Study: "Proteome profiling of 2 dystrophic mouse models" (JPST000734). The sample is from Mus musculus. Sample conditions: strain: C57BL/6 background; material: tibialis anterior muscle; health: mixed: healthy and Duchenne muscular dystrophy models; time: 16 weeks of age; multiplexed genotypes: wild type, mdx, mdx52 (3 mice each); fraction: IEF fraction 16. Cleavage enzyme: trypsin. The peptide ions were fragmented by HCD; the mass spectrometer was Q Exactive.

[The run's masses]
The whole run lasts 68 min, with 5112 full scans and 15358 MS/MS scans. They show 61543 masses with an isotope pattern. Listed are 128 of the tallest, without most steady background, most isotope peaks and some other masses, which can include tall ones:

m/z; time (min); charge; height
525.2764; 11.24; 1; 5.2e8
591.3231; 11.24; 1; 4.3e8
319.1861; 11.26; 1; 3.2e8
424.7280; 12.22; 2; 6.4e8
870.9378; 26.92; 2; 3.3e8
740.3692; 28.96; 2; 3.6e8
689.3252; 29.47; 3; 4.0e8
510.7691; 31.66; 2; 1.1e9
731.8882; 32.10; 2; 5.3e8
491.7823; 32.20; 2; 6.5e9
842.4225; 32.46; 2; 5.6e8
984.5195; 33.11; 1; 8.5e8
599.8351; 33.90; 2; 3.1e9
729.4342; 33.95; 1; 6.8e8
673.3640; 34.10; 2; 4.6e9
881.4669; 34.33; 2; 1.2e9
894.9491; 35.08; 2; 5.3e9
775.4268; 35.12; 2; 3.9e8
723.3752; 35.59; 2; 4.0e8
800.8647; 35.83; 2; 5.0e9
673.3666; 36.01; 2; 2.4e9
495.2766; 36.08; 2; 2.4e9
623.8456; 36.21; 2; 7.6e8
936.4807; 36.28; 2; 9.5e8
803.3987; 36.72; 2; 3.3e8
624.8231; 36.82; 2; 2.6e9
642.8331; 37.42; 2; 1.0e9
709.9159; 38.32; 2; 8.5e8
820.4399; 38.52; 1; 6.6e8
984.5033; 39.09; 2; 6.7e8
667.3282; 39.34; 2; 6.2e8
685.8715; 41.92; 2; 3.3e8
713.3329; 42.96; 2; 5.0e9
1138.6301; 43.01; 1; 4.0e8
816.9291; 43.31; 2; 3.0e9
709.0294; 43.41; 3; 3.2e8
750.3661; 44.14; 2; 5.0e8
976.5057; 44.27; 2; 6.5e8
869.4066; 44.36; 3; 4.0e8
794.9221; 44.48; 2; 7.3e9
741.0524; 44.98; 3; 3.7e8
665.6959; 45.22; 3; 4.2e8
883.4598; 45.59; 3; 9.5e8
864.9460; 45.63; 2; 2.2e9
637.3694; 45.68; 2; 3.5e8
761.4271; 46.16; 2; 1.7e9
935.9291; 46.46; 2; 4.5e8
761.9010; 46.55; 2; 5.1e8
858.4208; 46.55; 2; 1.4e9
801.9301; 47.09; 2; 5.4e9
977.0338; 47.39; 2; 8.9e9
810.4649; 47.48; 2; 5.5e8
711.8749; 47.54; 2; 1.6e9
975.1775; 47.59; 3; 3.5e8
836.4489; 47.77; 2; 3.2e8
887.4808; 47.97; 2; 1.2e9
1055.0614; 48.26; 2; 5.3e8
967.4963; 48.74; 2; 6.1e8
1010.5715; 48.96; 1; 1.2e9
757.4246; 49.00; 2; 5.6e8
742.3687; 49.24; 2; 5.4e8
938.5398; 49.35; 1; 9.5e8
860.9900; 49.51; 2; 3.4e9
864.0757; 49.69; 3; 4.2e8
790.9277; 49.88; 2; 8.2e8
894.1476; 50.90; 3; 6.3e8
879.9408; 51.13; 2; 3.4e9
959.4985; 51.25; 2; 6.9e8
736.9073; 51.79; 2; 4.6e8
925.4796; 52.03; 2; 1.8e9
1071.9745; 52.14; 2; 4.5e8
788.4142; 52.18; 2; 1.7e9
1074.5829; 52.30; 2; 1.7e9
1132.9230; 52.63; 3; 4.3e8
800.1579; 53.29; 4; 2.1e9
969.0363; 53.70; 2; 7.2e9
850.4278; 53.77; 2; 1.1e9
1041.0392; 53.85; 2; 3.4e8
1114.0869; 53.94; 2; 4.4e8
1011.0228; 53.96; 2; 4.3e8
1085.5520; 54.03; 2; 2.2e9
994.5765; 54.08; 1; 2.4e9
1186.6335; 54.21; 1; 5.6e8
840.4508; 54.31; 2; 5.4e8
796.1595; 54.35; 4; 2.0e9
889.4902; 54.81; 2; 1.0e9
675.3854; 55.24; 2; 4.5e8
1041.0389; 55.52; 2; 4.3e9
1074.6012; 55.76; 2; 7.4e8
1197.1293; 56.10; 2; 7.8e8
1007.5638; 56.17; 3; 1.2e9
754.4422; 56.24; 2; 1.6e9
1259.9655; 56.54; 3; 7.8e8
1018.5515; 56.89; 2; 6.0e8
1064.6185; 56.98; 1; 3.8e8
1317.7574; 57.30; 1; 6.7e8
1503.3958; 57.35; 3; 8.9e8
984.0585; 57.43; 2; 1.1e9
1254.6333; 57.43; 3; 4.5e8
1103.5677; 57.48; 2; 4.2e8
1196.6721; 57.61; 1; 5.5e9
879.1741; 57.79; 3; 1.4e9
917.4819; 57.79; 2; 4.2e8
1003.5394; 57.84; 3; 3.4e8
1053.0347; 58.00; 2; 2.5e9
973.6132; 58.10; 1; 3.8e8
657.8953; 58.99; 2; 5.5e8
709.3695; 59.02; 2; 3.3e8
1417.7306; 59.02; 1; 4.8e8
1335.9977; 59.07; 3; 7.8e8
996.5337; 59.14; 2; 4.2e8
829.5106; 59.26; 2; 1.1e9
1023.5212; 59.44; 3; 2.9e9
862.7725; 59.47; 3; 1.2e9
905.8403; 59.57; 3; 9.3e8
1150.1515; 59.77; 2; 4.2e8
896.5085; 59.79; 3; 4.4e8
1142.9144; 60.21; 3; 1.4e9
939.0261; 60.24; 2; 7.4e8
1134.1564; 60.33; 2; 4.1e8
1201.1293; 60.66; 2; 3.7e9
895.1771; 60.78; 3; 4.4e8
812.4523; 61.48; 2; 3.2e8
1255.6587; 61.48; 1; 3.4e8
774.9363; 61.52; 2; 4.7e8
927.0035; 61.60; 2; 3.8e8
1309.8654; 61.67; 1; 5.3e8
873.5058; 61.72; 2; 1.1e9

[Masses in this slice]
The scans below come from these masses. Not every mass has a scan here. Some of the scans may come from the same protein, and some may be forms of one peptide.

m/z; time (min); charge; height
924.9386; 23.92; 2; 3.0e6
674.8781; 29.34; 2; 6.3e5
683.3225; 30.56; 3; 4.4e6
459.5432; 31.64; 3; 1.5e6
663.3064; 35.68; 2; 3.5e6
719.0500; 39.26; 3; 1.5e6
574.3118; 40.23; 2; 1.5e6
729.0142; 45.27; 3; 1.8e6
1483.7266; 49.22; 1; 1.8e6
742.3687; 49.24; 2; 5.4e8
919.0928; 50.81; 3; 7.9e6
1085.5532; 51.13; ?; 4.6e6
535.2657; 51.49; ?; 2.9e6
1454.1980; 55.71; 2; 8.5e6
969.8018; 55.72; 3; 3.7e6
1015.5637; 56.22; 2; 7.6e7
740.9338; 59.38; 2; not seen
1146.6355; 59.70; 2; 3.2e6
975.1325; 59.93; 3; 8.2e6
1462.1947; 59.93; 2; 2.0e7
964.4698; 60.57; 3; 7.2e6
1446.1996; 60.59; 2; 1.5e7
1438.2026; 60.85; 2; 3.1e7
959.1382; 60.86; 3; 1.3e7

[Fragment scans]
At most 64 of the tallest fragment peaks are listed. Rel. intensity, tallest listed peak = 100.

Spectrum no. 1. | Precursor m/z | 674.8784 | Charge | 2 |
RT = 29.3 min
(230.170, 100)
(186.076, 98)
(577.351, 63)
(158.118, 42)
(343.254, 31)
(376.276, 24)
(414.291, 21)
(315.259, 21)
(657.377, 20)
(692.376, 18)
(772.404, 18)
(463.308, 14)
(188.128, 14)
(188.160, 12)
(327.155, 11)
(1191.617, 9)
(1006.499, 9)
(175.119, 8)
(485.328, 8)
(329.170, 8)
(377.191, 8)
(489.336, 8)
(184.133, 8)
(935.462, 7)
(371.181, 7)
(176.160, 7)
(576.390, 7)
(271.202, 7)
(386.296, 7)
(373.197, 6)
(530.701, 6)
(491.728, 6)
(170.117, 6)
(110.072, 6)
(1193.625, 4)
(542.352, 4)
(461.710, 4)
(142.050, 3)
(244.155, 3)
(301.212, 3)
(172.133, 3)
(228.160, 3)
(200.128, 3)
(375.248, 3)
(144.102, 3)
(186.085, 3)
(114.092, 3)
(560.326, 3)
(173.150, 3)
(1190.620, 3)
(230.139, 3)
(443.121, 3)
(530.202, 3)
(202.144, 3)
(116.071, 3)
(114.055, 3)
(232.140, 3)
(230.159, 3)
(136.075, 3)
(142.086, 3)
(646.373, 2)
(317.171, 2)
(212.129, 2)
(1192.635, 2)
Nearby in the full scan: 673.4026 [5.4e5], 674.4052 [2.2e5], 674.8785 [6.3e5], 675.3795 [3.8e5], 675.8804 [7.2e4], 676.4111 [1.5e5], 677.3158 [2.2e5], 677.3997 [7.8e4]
First choice: (tmt)-LAAGDN(deam)NSK(tmt)
Assignment confidence: 99%
Peaks accounted for:
intact tag	230.170
a1	315.259
b1	343.254
y1	376.276
a2	386.296
b2	414.291
y2	463.308
b3	485.328
b4	542.352
y3-NH3	560.326
y3	577.351
b5	657.377
y4	692.376
b6	772.404
y7	935.462
y8	1006.499

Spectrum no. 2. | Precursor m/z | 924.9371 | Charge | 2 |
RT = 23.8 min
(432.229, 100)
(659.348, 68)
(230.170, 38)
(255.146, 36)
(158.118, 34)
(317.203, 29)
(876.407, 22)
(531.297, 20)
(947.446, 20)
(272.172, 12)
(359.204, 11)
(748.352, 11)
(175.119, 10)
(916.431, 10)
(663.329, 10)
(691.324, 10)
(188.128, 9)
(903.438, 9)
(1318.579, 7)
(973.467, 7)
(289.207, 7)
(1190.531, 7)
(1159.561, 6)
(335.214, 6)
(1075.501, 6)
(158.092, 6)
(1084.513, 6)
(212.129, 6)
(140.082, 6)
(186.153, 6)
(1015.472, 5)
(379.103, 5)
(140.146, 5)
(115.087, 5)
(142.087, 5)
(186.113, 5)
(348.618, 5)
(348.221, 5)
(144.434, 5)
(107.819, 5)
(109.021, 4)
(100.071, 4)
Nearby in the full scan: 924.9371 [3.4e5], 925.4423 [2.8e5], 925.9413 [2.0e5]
First choice: (tmt)-SDVC(cam)GQAQDATQSPR
Assignment confidence: 99%
Peaks accounted for:
y1-NH3	158.092
y1	175.119
intact tag	230.170
y2-NH3	255.146
y2	272.172
a1	289.207
b1	317.203
y3	359.204
b2	432.229
b3	531.297
y6	659.348
a4	663.329
b4	691.324
b5	748.352
b6	876.407
precursor-NH3^2	916.431
b7	947.446
y9	973.467
b8	1075.501
y10-NH3	1084.513
b9	1190.531
y12	1318.579

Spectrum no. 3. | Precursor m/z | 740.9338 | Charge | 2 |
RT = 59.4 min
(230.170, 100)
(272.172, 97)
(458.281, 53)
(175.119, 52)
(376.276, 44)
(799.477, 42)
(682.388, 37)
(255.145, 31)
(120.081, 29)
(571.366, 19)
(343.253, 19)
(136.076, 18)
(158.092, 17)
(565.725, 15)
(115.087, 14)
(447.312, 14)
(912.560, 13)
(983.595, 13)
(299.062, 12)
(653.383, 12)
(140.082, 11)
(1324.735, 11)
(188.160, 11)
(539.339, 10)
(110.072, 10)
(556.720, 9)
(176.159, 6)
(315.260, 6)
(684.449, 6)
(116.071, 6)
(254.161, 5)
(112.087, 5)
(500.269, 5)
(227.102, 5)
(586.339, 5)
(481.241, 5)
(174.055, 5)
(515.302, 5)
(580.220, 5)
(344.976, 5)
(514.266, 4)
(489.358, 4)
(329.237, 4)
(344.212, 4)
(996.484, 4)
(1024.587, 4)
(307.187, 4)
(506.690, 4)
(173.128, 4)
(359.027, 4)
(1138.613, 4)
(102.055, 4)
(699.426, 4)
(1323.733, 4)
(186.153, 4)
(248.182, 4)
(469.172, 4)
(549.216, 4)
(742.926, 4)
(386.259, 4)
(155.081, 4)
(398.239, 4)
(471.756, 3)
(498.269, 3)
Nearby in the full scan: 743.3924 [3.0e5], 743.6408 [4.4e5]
First choice: (tmt)-LDLLDLAPEPR
Assignment confidence: 99%
Peaks accounted for:
E immonium	102.055
R-NH3 immonium	112.087
y1-NH3	158.092
y1	175.119
int. PE	227.102
intact tag	230.170
y2-H2O	254.161
y2-NH3	255.145
y2	272.172
a1	315.260
b1	343.253
b2	458.281
y4-NH3	481.241
y4	498.269
b3	571.366
y6	682.388
b4	684.449
b5	799.477
b6	912.560
b7	983.595
y10	1138.613

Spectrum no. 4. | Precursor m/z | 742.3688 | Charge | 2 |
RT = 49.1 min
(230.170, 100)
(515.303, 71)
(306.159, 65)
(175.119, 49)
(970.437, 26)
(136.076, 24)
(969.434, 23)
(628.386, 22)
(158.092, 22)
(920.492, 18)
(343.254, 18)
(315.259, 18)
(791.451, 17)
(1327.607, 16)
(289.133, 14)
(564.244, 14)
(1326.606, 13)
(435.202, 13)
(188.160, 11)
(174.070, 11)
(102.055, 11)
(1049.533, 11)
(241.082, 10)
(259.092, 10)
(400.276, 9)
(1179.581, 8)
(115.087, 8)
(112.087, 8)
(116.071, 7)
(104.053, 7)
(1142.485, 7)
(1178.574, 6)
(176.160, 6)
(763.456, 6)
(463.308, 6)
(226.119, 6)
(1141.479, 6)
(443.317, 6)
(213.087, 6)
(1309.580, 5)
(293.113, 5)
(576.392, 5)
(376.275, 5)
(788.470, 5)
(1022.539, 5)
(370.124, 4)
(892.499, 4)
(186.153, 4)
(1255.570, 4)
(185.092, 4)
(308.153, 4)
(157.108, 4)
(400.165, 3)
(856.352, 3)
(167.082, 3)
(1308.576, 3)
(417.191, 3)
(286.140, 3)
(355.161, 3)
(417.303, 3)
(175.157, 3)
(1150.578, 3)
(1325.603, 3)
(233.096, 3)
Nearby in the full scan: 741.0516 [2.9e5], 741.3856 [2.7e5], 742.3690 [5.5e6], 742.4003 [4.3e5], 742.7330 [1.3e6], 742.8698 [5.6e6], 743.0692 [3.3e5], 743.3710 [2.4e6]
First choice: (tmt)-LGDLYEEEMR
Assignment confidence: 99%
Peaks accounted for:
E immonium	102.055
M immonium	104.053
R-NH3 immonium	112.087
Y immonium	136.076
y1-H2O	157.108
y1-NH3	158.092
y1	175.119
intact tag	230.170
int. EE-H2O	241.082
int. EE	259.092
int. GDL	286.140
y2-NH3	289.133
int. YE	293.113
y2	306.159
a1	315.259
b1	343.254
b2	400.276
y3-H2O	417.191
y3	435.202
b3	515.303
y4	564.244
b4	628.386
a5	763.456
b5	791.451
y6	856.352
a6	892.499
b6	920.492
y7	969.434
y7 13C	970.437
b7	1049.533
y9	1141.479
y9 13C	1142.485
a8	1150.578
b8	1178.574
b8 13C	1179.581

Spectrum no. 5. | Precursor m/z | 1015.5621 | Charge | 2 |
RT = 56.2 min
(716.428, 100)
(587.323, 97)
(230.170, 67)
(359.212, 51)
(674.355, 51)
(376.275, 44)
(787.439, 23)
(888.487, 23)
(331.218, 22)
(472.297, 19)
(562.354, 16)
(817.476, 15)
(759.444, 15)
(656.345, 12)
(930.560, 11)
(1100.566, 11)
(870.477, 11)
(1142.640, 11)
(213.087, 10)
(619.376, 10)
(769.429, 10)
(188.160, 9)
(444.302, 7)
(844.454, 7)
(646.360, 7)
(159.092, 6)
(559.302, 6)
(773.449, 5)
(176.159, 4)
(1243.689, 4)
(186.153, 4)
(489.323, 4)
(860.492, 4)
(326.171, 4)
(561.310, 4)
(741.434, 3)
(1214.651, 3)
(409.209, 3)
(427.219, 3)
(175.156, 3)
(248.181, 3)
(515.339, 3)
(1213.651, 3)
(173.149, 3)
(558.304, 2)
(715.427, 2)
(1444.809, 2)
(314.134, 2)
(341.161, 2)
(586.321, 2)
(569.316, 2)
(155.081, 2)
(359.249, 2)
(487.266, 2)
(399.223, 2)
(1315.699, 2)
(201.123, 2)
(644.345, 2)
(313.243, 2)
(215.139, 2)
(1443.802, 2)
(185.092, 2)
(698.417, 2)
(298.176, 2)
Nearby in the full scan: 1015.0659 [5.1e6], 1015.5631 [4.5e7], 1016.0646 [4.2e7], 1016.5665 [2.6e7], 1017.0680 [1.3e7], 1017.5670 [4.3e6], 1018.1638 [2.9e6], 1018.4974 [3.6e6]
First choice: (tmt)-ELDSITPDITPGWK(tmt)
Assignment confidence: 99%
Peaks accounted for:
int. PG	155.081
W immonium	159.092
int. PD-CO	185.092
int. SI	201.123
int. PD	213.087
int. IT	215.139
intact tag	230.170
int. TPD	314.134
int. PDI	326.171
a1	331.218
int. PGW	341.161
b1	359.212
y1-NH3	359.249
y1	376.275
int. SITP	399.223
int. ITPD	427.219
a2	444.302
b2	472.297
y2	562.354
b3-H2O	569.316
b3	587.323
y3	619.376
a4	646.360
b4-H2O	656.345
b4	674.355
y4-H2O	698.417
y4	716.428
a5	759.444
b5-H2O	769.429
b5	787.439
y5	817.476
a6	860.492
b6-H2O	870.477
b6	888.487
y6	930.560
b8	1100.566
y8	1142.640
b9	1213.651
b9 13C	1214.651
y9	1243.689
y11	1443.802
y11 13C	1444.809

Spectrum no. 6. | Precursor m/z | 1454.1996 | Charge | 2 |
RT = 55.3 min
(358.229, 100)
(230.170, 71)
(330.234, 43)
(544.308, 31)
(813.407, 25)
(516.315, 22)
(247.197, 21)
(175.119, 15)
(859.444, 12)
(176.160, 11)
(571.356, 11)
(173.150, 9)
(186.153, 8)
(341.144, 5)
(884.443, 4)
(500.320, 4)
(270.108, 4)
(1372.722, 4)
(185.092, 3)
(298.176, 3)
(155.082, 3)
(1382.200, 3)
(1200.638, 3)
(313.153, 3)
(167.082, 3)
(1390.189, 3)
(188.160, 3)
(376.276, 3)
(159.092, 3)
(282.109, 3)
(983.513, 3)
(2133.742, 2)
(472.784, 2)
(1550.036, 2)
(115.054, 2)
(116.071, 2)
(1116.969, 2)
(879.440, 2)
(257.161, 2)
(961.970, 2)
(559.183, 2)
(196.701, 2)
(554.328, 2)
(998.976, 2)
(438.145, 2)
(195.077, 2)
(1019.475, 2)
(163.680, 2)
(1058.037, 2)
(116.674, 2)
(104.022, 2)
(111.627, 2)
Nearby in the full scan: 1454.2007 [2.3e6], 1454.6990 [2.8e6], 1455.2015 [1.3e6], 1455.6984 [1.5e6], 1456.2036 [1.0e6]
First choice: (tmt)-QWPGDAVEM(ox)EM(ox)ATVLEQC(cam)PSIVR
Assignment confidence: 90%
Peaks accounted for:
int. PG	155.082
W immonium	159.092
int. PS-H2O	167.082
y1	175.119
int. PS	185.092
intact tag	230.170
y2-NH3	257.161
int. PGD	270.108
int. PSI	298.176
a1	330.234
int. PGDA	341.144
b1	358.229
a2	516.315
b2	544.308
y5-NH3	554.328
y5	571.356
b5	813.407
y7	859.444
b6	884.443
b7	983.513
y10	1200.638
y12	1372.722

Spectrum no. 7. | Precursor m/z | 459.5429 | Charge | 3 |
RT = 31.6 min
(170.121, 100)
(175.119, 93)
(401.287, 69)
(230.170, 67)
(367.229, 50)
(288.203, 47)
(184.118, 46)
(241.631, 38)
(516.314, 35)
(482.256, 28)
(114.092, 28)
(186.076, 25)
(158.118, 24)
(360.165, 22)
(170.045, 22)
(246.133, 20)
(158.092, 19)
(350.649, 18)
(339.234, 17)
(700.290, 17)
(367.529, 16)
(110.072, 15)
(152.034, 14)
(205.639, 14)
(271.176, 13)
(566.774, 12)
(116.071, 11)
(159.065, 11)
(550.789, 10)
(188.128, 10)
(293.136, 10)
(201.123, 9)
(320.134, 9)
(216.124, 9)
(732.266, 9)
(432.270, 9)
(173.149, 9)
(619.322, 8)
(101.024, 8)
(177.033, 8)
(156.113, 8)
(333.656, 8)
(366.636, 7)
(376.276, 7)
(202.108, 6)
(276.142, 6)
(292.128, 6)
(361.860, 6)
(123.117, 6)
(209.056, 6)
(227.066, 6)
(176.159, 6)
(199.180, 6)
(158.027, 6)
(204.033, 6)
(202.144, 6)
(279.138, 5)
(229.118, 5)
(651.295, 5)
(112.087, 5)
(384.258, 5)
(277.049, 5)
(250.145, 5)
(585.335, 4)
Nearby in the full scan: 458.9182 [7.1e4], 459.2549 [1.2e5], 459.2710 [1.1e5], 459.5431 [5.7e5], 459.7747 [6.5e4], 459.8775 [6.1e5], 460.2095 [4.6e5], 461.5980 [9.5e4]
First choice: none found

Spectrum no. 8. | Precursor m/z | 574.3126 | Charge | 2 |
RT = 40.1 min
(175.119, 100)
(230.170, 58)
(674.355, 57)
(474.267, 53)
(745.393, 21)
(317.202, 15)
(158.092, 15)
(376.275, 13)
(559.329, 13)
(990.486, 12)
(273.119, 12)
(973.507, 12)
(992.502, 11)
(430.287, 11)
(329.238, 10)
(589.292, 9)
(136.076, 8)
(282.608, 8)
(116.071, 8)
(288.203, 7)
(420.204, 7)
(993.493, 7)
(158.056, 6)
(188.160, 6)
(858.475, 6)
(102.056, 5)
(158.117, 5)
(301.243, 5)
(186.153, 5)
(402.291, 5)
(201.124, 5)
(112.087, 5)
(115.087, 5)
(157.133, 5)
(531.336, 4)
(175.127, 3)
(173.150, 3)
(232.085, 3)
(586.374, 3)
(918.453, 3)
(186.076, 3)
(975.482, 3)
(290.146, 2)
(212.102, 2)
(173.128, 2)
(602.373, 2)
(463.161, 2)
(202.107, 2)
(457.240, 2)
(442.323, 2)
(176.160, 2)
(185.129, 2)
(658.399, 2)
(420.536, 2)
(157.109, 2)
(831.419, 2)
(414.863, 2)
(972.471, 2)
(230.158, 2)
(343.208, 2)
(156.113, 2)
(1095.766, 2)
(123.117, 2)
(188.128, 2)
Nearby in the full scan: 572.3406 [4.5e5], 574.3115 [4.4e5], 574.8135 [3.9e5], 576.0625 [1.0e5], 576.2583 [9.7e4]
First choice: (tmt)-SLEDALN(deam)R
Assignment confidence: 99%
Peaks accounted for:
E immonium	102.056
R-NH3 immonium	112.087
y1-H2O	157.109
int. AL-CO	157.133
y1-NH3	158.092
y1	175.119
int. AL	185.129
intact tag	230.170
y2-NH3	273.119
y2	290.146
b1	317.202
a2	402.291
b2	430.287
y4-NH3	457.240
y4	474.267
a3	531.336
b3	559.329
y5	589.292
b4	674.355
b5	745.393
y7	831.419
b6	858.475
b7	973.507

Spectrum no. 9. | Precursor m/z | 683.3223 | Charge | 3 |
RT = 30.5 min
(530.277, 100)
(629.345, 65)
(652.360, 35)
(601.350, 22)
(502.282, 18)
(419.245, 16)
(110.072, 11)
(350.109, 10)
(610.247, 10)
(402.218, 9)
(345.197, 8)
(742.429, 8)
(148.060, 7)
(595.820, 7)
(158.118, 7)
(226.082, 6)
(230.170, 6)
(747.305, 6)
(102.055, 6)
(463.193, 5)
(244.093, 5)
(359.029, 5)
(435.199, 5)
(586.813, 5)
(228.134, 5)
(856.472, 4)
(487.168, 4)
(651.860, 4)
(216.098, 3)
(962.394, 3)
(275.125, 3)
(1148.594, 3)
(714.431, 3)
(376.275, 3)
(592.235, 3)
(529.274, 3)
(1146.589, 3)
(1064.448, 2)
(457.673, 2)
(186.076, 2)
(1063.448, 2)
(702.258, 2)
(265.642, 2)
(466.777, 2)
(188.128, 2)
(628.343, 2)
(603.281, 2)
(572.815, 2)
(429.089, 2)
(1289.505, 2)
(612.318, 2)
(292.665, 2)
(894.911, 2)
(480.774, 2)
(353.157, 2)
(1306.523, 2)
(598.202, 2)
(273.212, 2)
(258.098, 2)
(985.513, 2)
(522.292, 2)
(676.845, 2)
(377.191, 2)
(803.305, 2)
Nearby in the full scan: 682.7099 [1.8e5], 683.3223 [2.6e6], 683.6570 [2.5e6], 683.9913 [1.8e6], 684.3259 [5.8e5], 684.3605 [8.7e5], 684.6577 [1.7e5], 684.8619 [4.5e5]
First choice: (tmt)-DGQVINETSQHHD(-h2o)DLE
Assignment confidence: 45%
Not ruled out: (tmt)-DGQVINETSQHHDD(-h2o)LE, probability 45%
Localization is not certain.
Peaks accounted for (top candidate):
E immonium	102.055
H immonium	110.072
y1	148.060
int. SQ	216.098
int. NE-H2O	226.082
int. QV	228.134
intact tag	230.170
int. NE	244.093
int. HH	275.125
b1	345.197
int. HD(-h2o)D	350.109
int. SQH	353.157
b2	402.218
int. HD(-h2o)DL	463.193
int. HHD(-h2o)D	487.168
a3	502.282
b3	530.277
y5-H2O	592.235
a4	601.350
y5	610.247
b4-NH3	612.318
b4	629.345
a5	714.431
b5	742.429
y6	747.305
b6	856.472
y8	962.394
b7	985.513
y9	1063.448
y9 13C	1064.448
y11-NH3	1289.505
y11	1306.523

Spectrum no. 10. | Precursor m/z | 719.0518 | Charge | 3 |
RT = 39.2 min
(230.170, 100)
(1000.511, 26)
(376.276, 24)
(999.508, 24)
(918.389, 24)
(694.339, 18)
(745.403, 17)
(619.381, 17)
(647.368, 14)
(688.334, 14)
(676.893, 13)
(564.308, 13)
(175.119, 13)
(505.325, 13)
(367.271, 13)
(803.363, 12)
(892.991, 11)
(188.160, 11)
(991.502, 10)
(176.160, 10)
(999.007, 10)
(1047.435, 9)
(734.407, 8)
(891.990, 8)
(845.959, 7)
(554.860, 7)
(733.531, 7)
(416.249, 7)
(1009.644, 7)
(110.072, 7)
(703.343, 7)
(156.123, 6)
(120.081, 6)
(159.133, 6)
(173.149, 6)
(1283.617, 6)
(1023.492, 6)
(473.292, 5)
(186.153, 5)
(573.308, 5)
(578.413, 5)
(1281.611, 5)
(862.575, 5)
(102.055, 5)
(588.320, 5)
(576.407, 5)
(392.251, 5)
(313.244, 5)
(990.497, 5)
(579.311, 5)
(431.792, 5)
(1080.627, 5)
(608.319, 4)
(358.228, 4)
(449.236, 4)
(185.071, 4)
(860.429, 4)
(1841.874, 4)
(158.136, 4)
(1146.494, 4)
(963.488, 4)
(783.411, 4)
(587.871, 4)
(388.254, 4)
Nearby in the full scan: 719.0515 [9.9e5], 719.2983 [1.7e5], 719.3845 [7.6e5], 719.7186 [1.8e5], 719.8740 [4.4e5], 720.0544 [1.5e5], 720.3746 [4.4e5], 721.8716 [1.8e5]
First choice: (tmt)-DK(succ)DDDEVFEK(tmt)K(tmt)
Assignment confidence: 90%
Peaks accounted for:
E immonium	102.055
F immonium	120.081
intact tag	230.170
y2^2	367.271
y1	376.276
y3^2	431.792
y4^2	505.325
y5^2	554.860
b2	573.308
y6^2	619.381
y7^2	676.893
b3	688.334
y2	733.531
y8^2	734.407
y9-NH3^2	783.411
b4	803.363
y3	862.575
b5	918.389
y4	1009.644
b6	1047.435
b7	1146.494

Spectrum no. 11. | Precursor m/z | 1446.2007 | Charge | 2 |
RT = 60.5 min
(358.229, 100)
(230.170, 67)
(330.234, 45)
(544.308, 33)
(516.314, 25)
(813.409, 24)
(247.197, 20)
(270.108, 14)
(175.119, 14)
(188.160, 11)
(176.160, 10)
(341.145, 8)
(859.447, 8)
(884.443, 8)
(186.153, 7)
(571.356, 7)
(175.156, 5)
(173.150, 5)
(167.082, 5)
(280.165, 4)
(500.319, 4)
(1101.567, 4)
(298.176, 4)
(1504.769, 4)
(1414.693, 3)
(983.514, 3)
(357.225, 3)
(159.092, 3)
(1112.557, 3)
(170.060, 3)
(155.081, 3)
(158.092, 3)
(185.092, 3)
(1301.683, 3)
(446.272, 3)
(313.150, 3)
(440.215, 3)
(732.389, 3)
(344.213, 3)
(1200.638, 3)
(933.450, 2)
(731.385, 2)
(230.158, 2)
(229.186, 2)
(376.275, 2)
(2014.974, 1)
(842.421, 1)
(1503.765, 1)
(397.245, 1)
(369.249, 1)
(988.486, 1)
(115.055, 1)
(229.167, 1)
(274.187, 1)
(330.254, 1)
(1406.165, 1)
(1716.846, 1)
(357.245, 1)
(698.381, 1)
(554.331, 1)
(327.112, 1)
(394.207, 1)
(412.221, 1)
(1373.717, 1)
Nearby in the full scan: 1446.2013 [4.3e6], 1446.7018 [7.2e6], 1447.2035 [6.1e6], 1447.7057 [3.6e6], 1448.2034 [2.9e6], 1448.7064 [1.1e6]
Against scan 6, the neutral mass is about 16.00 Da lighter. Recurring here: that scan's b2, b5, b6, b7, y1, y5, y7 and y10.
First choice: (tmt)-QWPGDAVEM(ox)EMATVLEQC(cam)PSIVR
Assignment confidence: 95%
Peaks accounted for:
int. PG	155.081
y1-NH3	158.092
W immonium	159.092
int. PS-H2O	167.082
y1	175.119
int. PS	185.092
intact tag	230.170
int. PGD	270.108
y2	274.187
int. PSI-H2O	280.165
int. PSI	298.176
a1	330.234
int. PGDA	341.145
b1	358.229
int. PSIV	397.245
int. PGDAV	440.215
a2	516.314
b2	544.308
y5-NH3	554.331
y5	571.356
b4	698.381
y6	731.385
b5	813.409
y7-NH3	842.421
y7	859.447
b6	884.443
b7	983.514
y8	988.486
y9	1101.567
b8	1112.557
y10	1200.638
y11	1301.683
y13	1503.765

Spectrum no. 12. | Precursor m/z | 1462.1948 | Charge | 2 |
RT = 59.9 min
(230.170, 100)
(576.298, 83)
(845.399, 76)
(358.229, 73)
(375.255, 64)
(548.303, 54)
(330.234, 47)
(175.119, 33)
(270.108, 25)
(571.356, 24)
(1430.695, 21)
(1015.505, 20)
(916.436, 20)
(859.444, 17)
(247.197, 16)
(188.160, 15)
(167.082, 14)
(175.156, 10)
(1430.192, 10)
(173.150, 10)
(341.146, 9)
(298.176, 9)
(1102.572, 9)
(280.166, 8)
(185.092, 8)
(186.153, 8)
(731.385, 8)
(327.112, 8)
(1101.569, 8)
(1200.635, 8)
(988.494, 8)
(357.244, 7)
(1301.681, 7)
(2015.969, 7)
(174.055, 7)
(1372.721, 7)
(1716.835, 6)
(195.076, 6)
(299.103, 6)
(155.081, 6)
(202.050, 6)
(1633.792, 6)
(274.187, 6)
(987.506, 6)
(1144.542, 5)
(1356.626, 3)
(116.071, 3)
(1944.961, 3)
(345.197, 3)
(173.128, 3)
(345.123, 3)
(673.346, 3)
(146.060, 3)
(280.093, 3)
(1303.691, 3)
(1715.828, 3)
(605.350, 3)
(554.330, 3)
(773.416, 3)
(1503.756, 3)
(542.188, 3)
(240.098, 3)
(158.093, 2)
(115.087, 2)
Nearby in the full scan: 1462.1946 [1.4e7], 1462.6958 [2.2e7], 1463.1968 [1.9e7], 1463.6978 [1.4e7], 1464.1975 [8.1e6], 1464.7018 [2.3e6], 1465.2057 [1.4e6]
Compared with scan 6, this peptide measures about 15.99 Da heavier. Recurring here: scan 6's b1, y1, y5, y7, y10 and y12.
First choice: (tmt)-QW(diox)PGDAVEM(ox)EMATVLEQC(cam)PSIVR
Assignment confidence: 85%
Peaks accounted for:
int. PG	155.081
y1-NH3	158.093
int. PS-H2O	167.082
y1	175.119
int. PS	185.092
intact tag	230.170
int. PGD	270.108
y2	274.187
int. PSI-H2O	280.166
int. PSI	298.176
int. C(cam)PS-H2O	327.112
a1	330.234
int. PGDA	341.146
int. C(cam)PS	345.123
b1	358.229
a2	548.303
y5-NH3	554.330
y5	571.356
b2	576.298
b3	673.346
y6	731.385
b5	845.399
y7	859.444
b6	916.436
a7	987.506
y8	988.494
b7	1015.505
y9	1101.569
y9 13C	1102.572
b8	1144.542
y10	1200.635
y11	1301.681
b10-CH4SO	1356.626
y12	1372.721
precursor-CH4SO^2	1430.192
precursor-CH4SO^2 13C	1430.695
y13	1503.756

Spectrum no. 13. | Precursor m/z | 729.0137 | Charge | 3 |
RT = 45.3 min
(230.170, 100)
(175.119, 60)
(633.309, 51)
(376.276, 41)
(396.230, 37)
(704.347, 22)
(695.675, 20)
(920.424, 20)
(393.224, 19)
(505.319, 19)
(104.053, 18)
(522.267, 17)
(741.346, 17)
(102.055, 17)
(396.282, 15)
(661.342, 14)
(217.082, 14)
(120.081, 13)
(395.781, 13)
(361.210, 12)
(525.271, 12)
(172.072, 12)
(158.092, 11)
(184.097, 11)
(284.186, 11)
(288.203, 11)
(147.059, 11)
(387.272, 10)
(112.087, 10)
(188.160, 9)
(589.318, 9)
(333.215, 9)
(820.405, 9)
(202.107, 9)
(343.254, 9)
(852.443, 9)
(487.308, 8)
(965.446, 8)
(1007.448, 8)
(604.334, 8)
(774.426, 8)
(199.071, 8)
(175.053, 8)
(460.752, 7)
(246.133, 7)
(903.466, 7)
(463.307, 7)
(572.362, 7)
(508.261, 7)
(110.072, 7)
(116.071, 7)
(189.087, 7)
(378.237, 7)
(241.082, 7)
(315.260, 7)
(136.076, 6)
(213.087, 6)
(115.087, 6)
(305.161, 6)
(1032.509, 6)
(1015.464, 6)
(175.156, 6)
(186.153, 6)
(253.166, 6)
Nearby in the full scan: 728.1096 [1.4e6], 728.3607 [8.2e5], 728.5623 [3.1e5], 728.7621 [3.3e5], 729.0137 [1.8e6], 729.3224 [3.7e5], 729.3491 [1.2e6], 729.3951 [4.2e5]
First choice: (tmt)-MK(succ)DTDSEEEIREAFR
Assignment confidence: 90%
Peaks accounted for:
E immonium	102.055
M immonium	104.053
R-NH3 immonium	112.087
F immonium	120.081
y1-NH3	158.092
y1	175.119
int. DT-CO	189.087
int. DT-H2O	199.071
int. DT	217.082
intact tag	230.170
y2-NH3	305.161
a1	333.215
b1	361.210
y3	393.224
y6^2	396.230
y7^2	460.752
y4	522.267
y8^2	525.271
b2	589.318
y10^2	633.309
y5-NH3	661.342
b3	704.347
y12^2	741.346
y6-NH3	774.426
y7-NH3	903.466
b5	920.424
b6	1007.448
y8-NH3	1032.509

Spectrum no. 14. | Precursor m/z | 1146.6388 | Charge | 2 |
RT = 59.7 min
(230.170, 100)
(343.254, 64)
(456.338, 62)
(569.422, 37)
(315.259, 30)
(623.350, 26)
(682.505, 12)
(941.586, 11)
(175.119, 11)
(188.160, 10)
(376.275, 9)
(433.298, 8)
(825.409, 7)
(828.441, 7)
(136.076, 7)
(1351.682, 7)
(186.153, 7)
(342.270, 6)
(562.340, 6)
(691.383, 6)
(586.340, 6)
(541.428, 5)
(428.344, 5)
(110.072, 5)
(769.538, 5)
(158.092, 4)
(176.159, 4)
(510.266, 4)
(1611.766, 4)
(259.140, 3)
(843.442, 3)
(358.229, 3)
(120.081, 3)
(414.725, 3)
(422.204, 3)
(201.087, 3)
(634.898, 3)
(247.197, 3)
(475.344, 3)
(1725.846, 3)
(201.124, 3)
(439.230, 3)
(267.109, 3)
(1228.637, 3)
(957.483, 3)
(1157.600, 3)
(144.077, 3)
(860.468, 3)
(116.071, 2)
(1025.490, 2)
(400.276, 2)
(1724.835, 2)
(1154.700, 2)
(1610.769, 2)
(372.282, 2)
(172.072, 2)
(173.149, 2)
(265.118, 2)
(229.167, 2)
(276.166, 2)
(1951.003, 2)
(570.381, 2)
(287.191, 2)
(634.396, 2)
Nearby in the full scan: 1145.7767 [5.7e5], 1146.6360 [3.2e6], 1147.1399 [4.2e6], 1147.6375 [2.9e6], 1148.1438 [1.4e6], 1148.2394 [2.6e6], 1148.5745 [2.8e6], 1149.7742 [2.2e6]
First choice: (tmt)-ILILSGDVNLAESDLAYTR
Assignment confidence: 99%
Peaks accounted for:
Y immonium	136.076
y1-NH3	158.092
y1	175.119
int. AE	201.087
int. LS	201.124
intact tag	230.170
y2-NH3	259.140
int. YT	265.118
y2	276.166
a1	315.259
b1	343.254
y3-NH3	422.204
a2	428.344
y3	439.230
b2	456.338
y4	510.266
a3	541.428
b3	569.422
y5	623.350
b4	682.505
b5	769.538
y7	825.409
b7	941.586
y9	1025.490
b9	1154.700
y12	1351.682
y15	1610.769
y15 13C	1611.766

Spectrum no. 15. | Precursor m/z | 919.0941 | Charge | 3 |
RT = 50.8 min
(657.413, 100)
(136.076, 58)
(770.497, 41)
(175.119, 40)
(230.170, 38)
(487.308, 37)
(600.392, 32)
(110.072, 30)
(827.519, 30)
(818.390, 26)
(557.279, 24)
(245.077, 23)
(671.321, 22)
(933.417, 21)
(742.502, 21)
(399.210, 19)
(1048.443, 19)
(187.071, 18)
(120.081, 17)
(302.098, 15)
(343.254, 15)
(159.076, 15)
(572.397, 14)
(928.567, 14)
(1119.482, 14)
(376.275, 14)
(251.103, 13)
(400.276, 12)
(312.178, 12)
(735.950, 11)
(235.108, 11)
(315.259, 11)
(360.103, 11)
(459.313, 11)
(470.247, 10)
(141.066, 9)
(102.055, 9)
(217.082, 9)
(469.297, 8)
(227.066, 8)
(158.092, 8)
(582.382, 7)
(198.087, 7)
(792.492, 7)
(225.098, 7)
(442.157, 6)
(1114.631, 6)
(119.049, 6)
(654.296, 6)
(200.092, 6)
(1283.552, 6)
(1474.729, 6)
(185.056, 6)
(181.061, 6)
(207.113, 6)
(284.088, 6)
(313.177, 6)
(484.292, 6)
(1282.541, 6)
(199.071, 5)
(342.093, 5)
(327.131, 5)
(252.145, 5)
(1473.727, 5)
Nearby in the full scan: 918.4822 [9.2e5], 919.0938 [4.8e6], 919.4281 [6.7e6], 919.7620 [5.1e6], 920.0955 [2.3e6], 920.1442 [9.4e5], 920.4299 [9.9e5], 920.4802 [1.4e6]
First choice: (tmt)-IGSLGLGTGEDEDYADDFNSASHR
Assignment confidence: 99%
Peaks accounted for:
E immonium	102.055
H immonium	110.072
F immonium	120.081
Y immonium	136.076
int. GT-H2O	141.066
y1-NH3	158.092
int. GT	159.076
y1	175.119
int. GE	187.071
int. YA-CO	207.113
int. ED-CO	217.082
int. SH	225.098
int. ED-H2O	227.066
intact tag	230.170
int. YA	235.108
int. ED	245.077
int. GED-H2O	284.088
int. GED	302.098
y2	312.178
a1	315.259
int. DED-H2O	342.093
b1	343.254
int. DED	360.103
y3	399.210
b2	400.276
a3	459.313
b3-H2O	469.297
y4	470.247
b3	487.308
y5	557.279
a4	572.397
b4-H2O	582.382
b4	600.392
y6-NH3	654.296
b5	657.413
y6	671.321
a6	742.502
b6	770.497
y7	818.390
b7	827.519
b8	928.567
y8	933.417
y9	1048.443
b10	1114.631
y10	1119.482
y11	1282.541
y11 13C	1283.552
b13	1473.727
b13 13C	1474.729

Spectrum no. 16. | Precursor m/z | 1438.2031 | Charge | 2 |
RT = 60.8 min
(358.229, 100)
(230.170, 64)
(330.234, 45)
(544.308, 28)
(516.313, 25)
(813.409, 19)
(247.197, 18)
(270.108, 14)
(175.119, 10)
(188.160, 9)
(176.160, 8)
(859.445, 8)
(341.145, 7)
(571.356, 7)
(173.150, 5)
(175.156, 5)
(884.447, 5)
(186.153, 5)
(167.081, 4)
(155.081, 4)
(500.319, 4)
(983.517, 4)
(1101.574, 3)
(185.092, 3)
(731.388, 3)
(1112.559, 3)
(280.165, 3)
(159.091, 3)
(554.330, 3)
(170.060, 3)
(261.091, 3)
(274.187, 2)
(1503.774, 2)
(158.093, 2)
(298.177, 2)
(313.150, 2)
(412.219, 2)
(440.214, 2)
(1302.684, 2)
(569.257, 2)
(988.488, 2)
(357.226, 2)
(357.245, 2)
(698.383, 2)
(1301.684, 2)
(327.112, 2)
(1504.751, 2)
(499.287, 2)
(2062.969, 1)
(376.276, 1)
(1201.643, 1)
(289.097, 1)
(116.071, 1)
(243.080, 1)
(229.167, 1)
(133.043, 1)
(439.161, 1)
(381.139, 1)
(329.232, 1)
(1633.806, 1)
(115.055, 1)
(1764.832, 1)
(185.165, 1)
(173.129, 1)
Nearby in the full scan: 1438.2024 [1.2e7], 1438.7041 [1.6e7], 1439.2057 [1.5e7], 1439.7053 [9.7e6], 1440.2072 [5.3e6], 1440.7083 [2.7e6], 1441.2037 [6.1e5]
Against scan 11, this peptide measures about 16.00 Da lighter. Shared peaks include scan 11's y2, y5, y6, y7, y8, y9, y11 and y13.
First choice: (tmt)-QWPGDAVEMEMATVLEQC(cam)PSIVR
Assignment confidence: 99%
Peaks accounted for:
C(cam) immonium	133.043
int. PG	155.081
y1-NH3	158.093
W immonium	159.091
int. PS-H2O	167.081
y1	175.119
int. PS	185.092
intact tag	230.170
int. EM-H2O	243.080
int. EM	261.091
int. PGD	270.108
y2	274.187
int. PSI-H2O	280.165
int. QC(cam)	289.097
int. PSI	298.177
a1	330.234
int. PGDA	341.145
b1	358.229
int. PGDAV	440.214
a2	516.313
b2	544.308
y5-NH3	554.330
int. PGDAVE	569.257
y5	571.356
b4	698.383
y6	731.388
b5	813.409
y7	859.445
b6	884.447
b7	983.517
y8	988.488
y9	1101.574
b8	1112.559
y11	1301.684
y11 13C	1302.684
y13	1503.774

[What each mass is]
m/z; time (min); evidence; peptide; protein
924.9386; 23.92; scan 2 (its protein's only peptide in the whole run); (tmt)-SDVC(cam)GQAQDATQSPR; Igfn1 (rests on one peptide)
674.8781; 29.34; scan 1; (tmt)-LAAGDN(deam)NSK(tmt); Iqgap1
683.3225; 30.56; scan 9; (tmt)-DGQVINETSQHHD(-h2o)DLE (site uncertain); Vim
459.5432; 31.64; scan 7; unlabelled; -
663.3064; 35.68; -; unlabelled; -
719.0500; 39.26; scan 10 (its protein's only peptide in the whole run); (tmt)-DK(succ)DDDEVFEK(tmt)K(tmt); Eif4g1 (rests on one peptide)
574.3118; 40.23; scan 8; (tmt)-SLEDALN(deam)R; Immt
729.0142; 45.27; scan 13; (tmt)-MK(succ)DTDSEEEIREAFR; Calm1 (or a close relative)
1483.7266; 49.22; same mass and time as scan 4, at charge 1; (tmt)-LGDLYEEEMR; Vim
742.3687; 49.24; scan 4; (tmt)-LGDLYEEEMR; Vim
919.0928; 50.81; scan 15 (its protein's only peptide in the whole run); (tmt)-IGSLGLGTGEDEDYADDFNSASHR; Cep43 (rests on one peptide)
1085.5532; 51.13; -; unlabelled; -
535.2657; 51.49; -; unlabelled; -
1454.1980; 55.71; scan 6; (tmt)-QWPGDAVEM(ox)EM(ox)ATVLEQC(cam)PSIVR; Tmod4
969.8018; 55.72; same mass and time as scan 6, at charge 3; (tmt)-QWPGDAVEM(ox)EM(ox)ATVLEQC(cam)PSIVR; Tmod4
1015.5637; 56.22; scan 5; (tmt)-ELDSITPDITPGWK(tmt); Immt
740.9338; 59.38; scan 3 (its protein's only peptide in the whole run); (tmt)-LDLLDLAPEPR; B4galnt1 (rests on one peptide)
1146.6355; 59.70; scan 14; (tmt)-ILILSGDVNLAESDLAYTR; Sms
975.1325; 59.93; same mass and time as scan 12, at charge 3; (tmt)-QW(diox)PGDAVEM(ox)EMATVLEQC(cam)PSIVR; Tmod4
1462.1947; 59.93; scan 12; (tmt)-QW(diox)PGDAVEM(ox)EMATVLEQC(cam)PSIVR; Tmod4
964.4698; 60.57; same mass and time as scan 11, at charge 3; (tmt)-QWPGDAVEM(ox)EMATVLEQC(cam)PSIVR; Tmod4
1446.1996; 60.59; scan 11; (tmt)-QWPGDAVEM(ox)EMATVLEQC(cam)PSIVR; Tmod4
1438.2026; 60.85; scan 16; (tmt)-QWPGDAVEMEMATVLEQC(cam)PSIVR; Tmod4
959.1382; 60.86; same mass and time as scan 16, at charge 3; (tmt)-QWPGDAVEMEMATVLEQC(cam)PSIVR; Tmod4

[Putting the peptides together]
- Scans 4 and 9: 2 peptides of Vimentin (Vim, P20152). These scans cover residues 146-155 and 451-466 of its 466 residues.
- Scans 5 and 8: 2 peptides of MICOS complex subunit Mic60 (Immt, Q8CAQ8). These scans cover residues 222-229 and 371-384 of its 757 residues.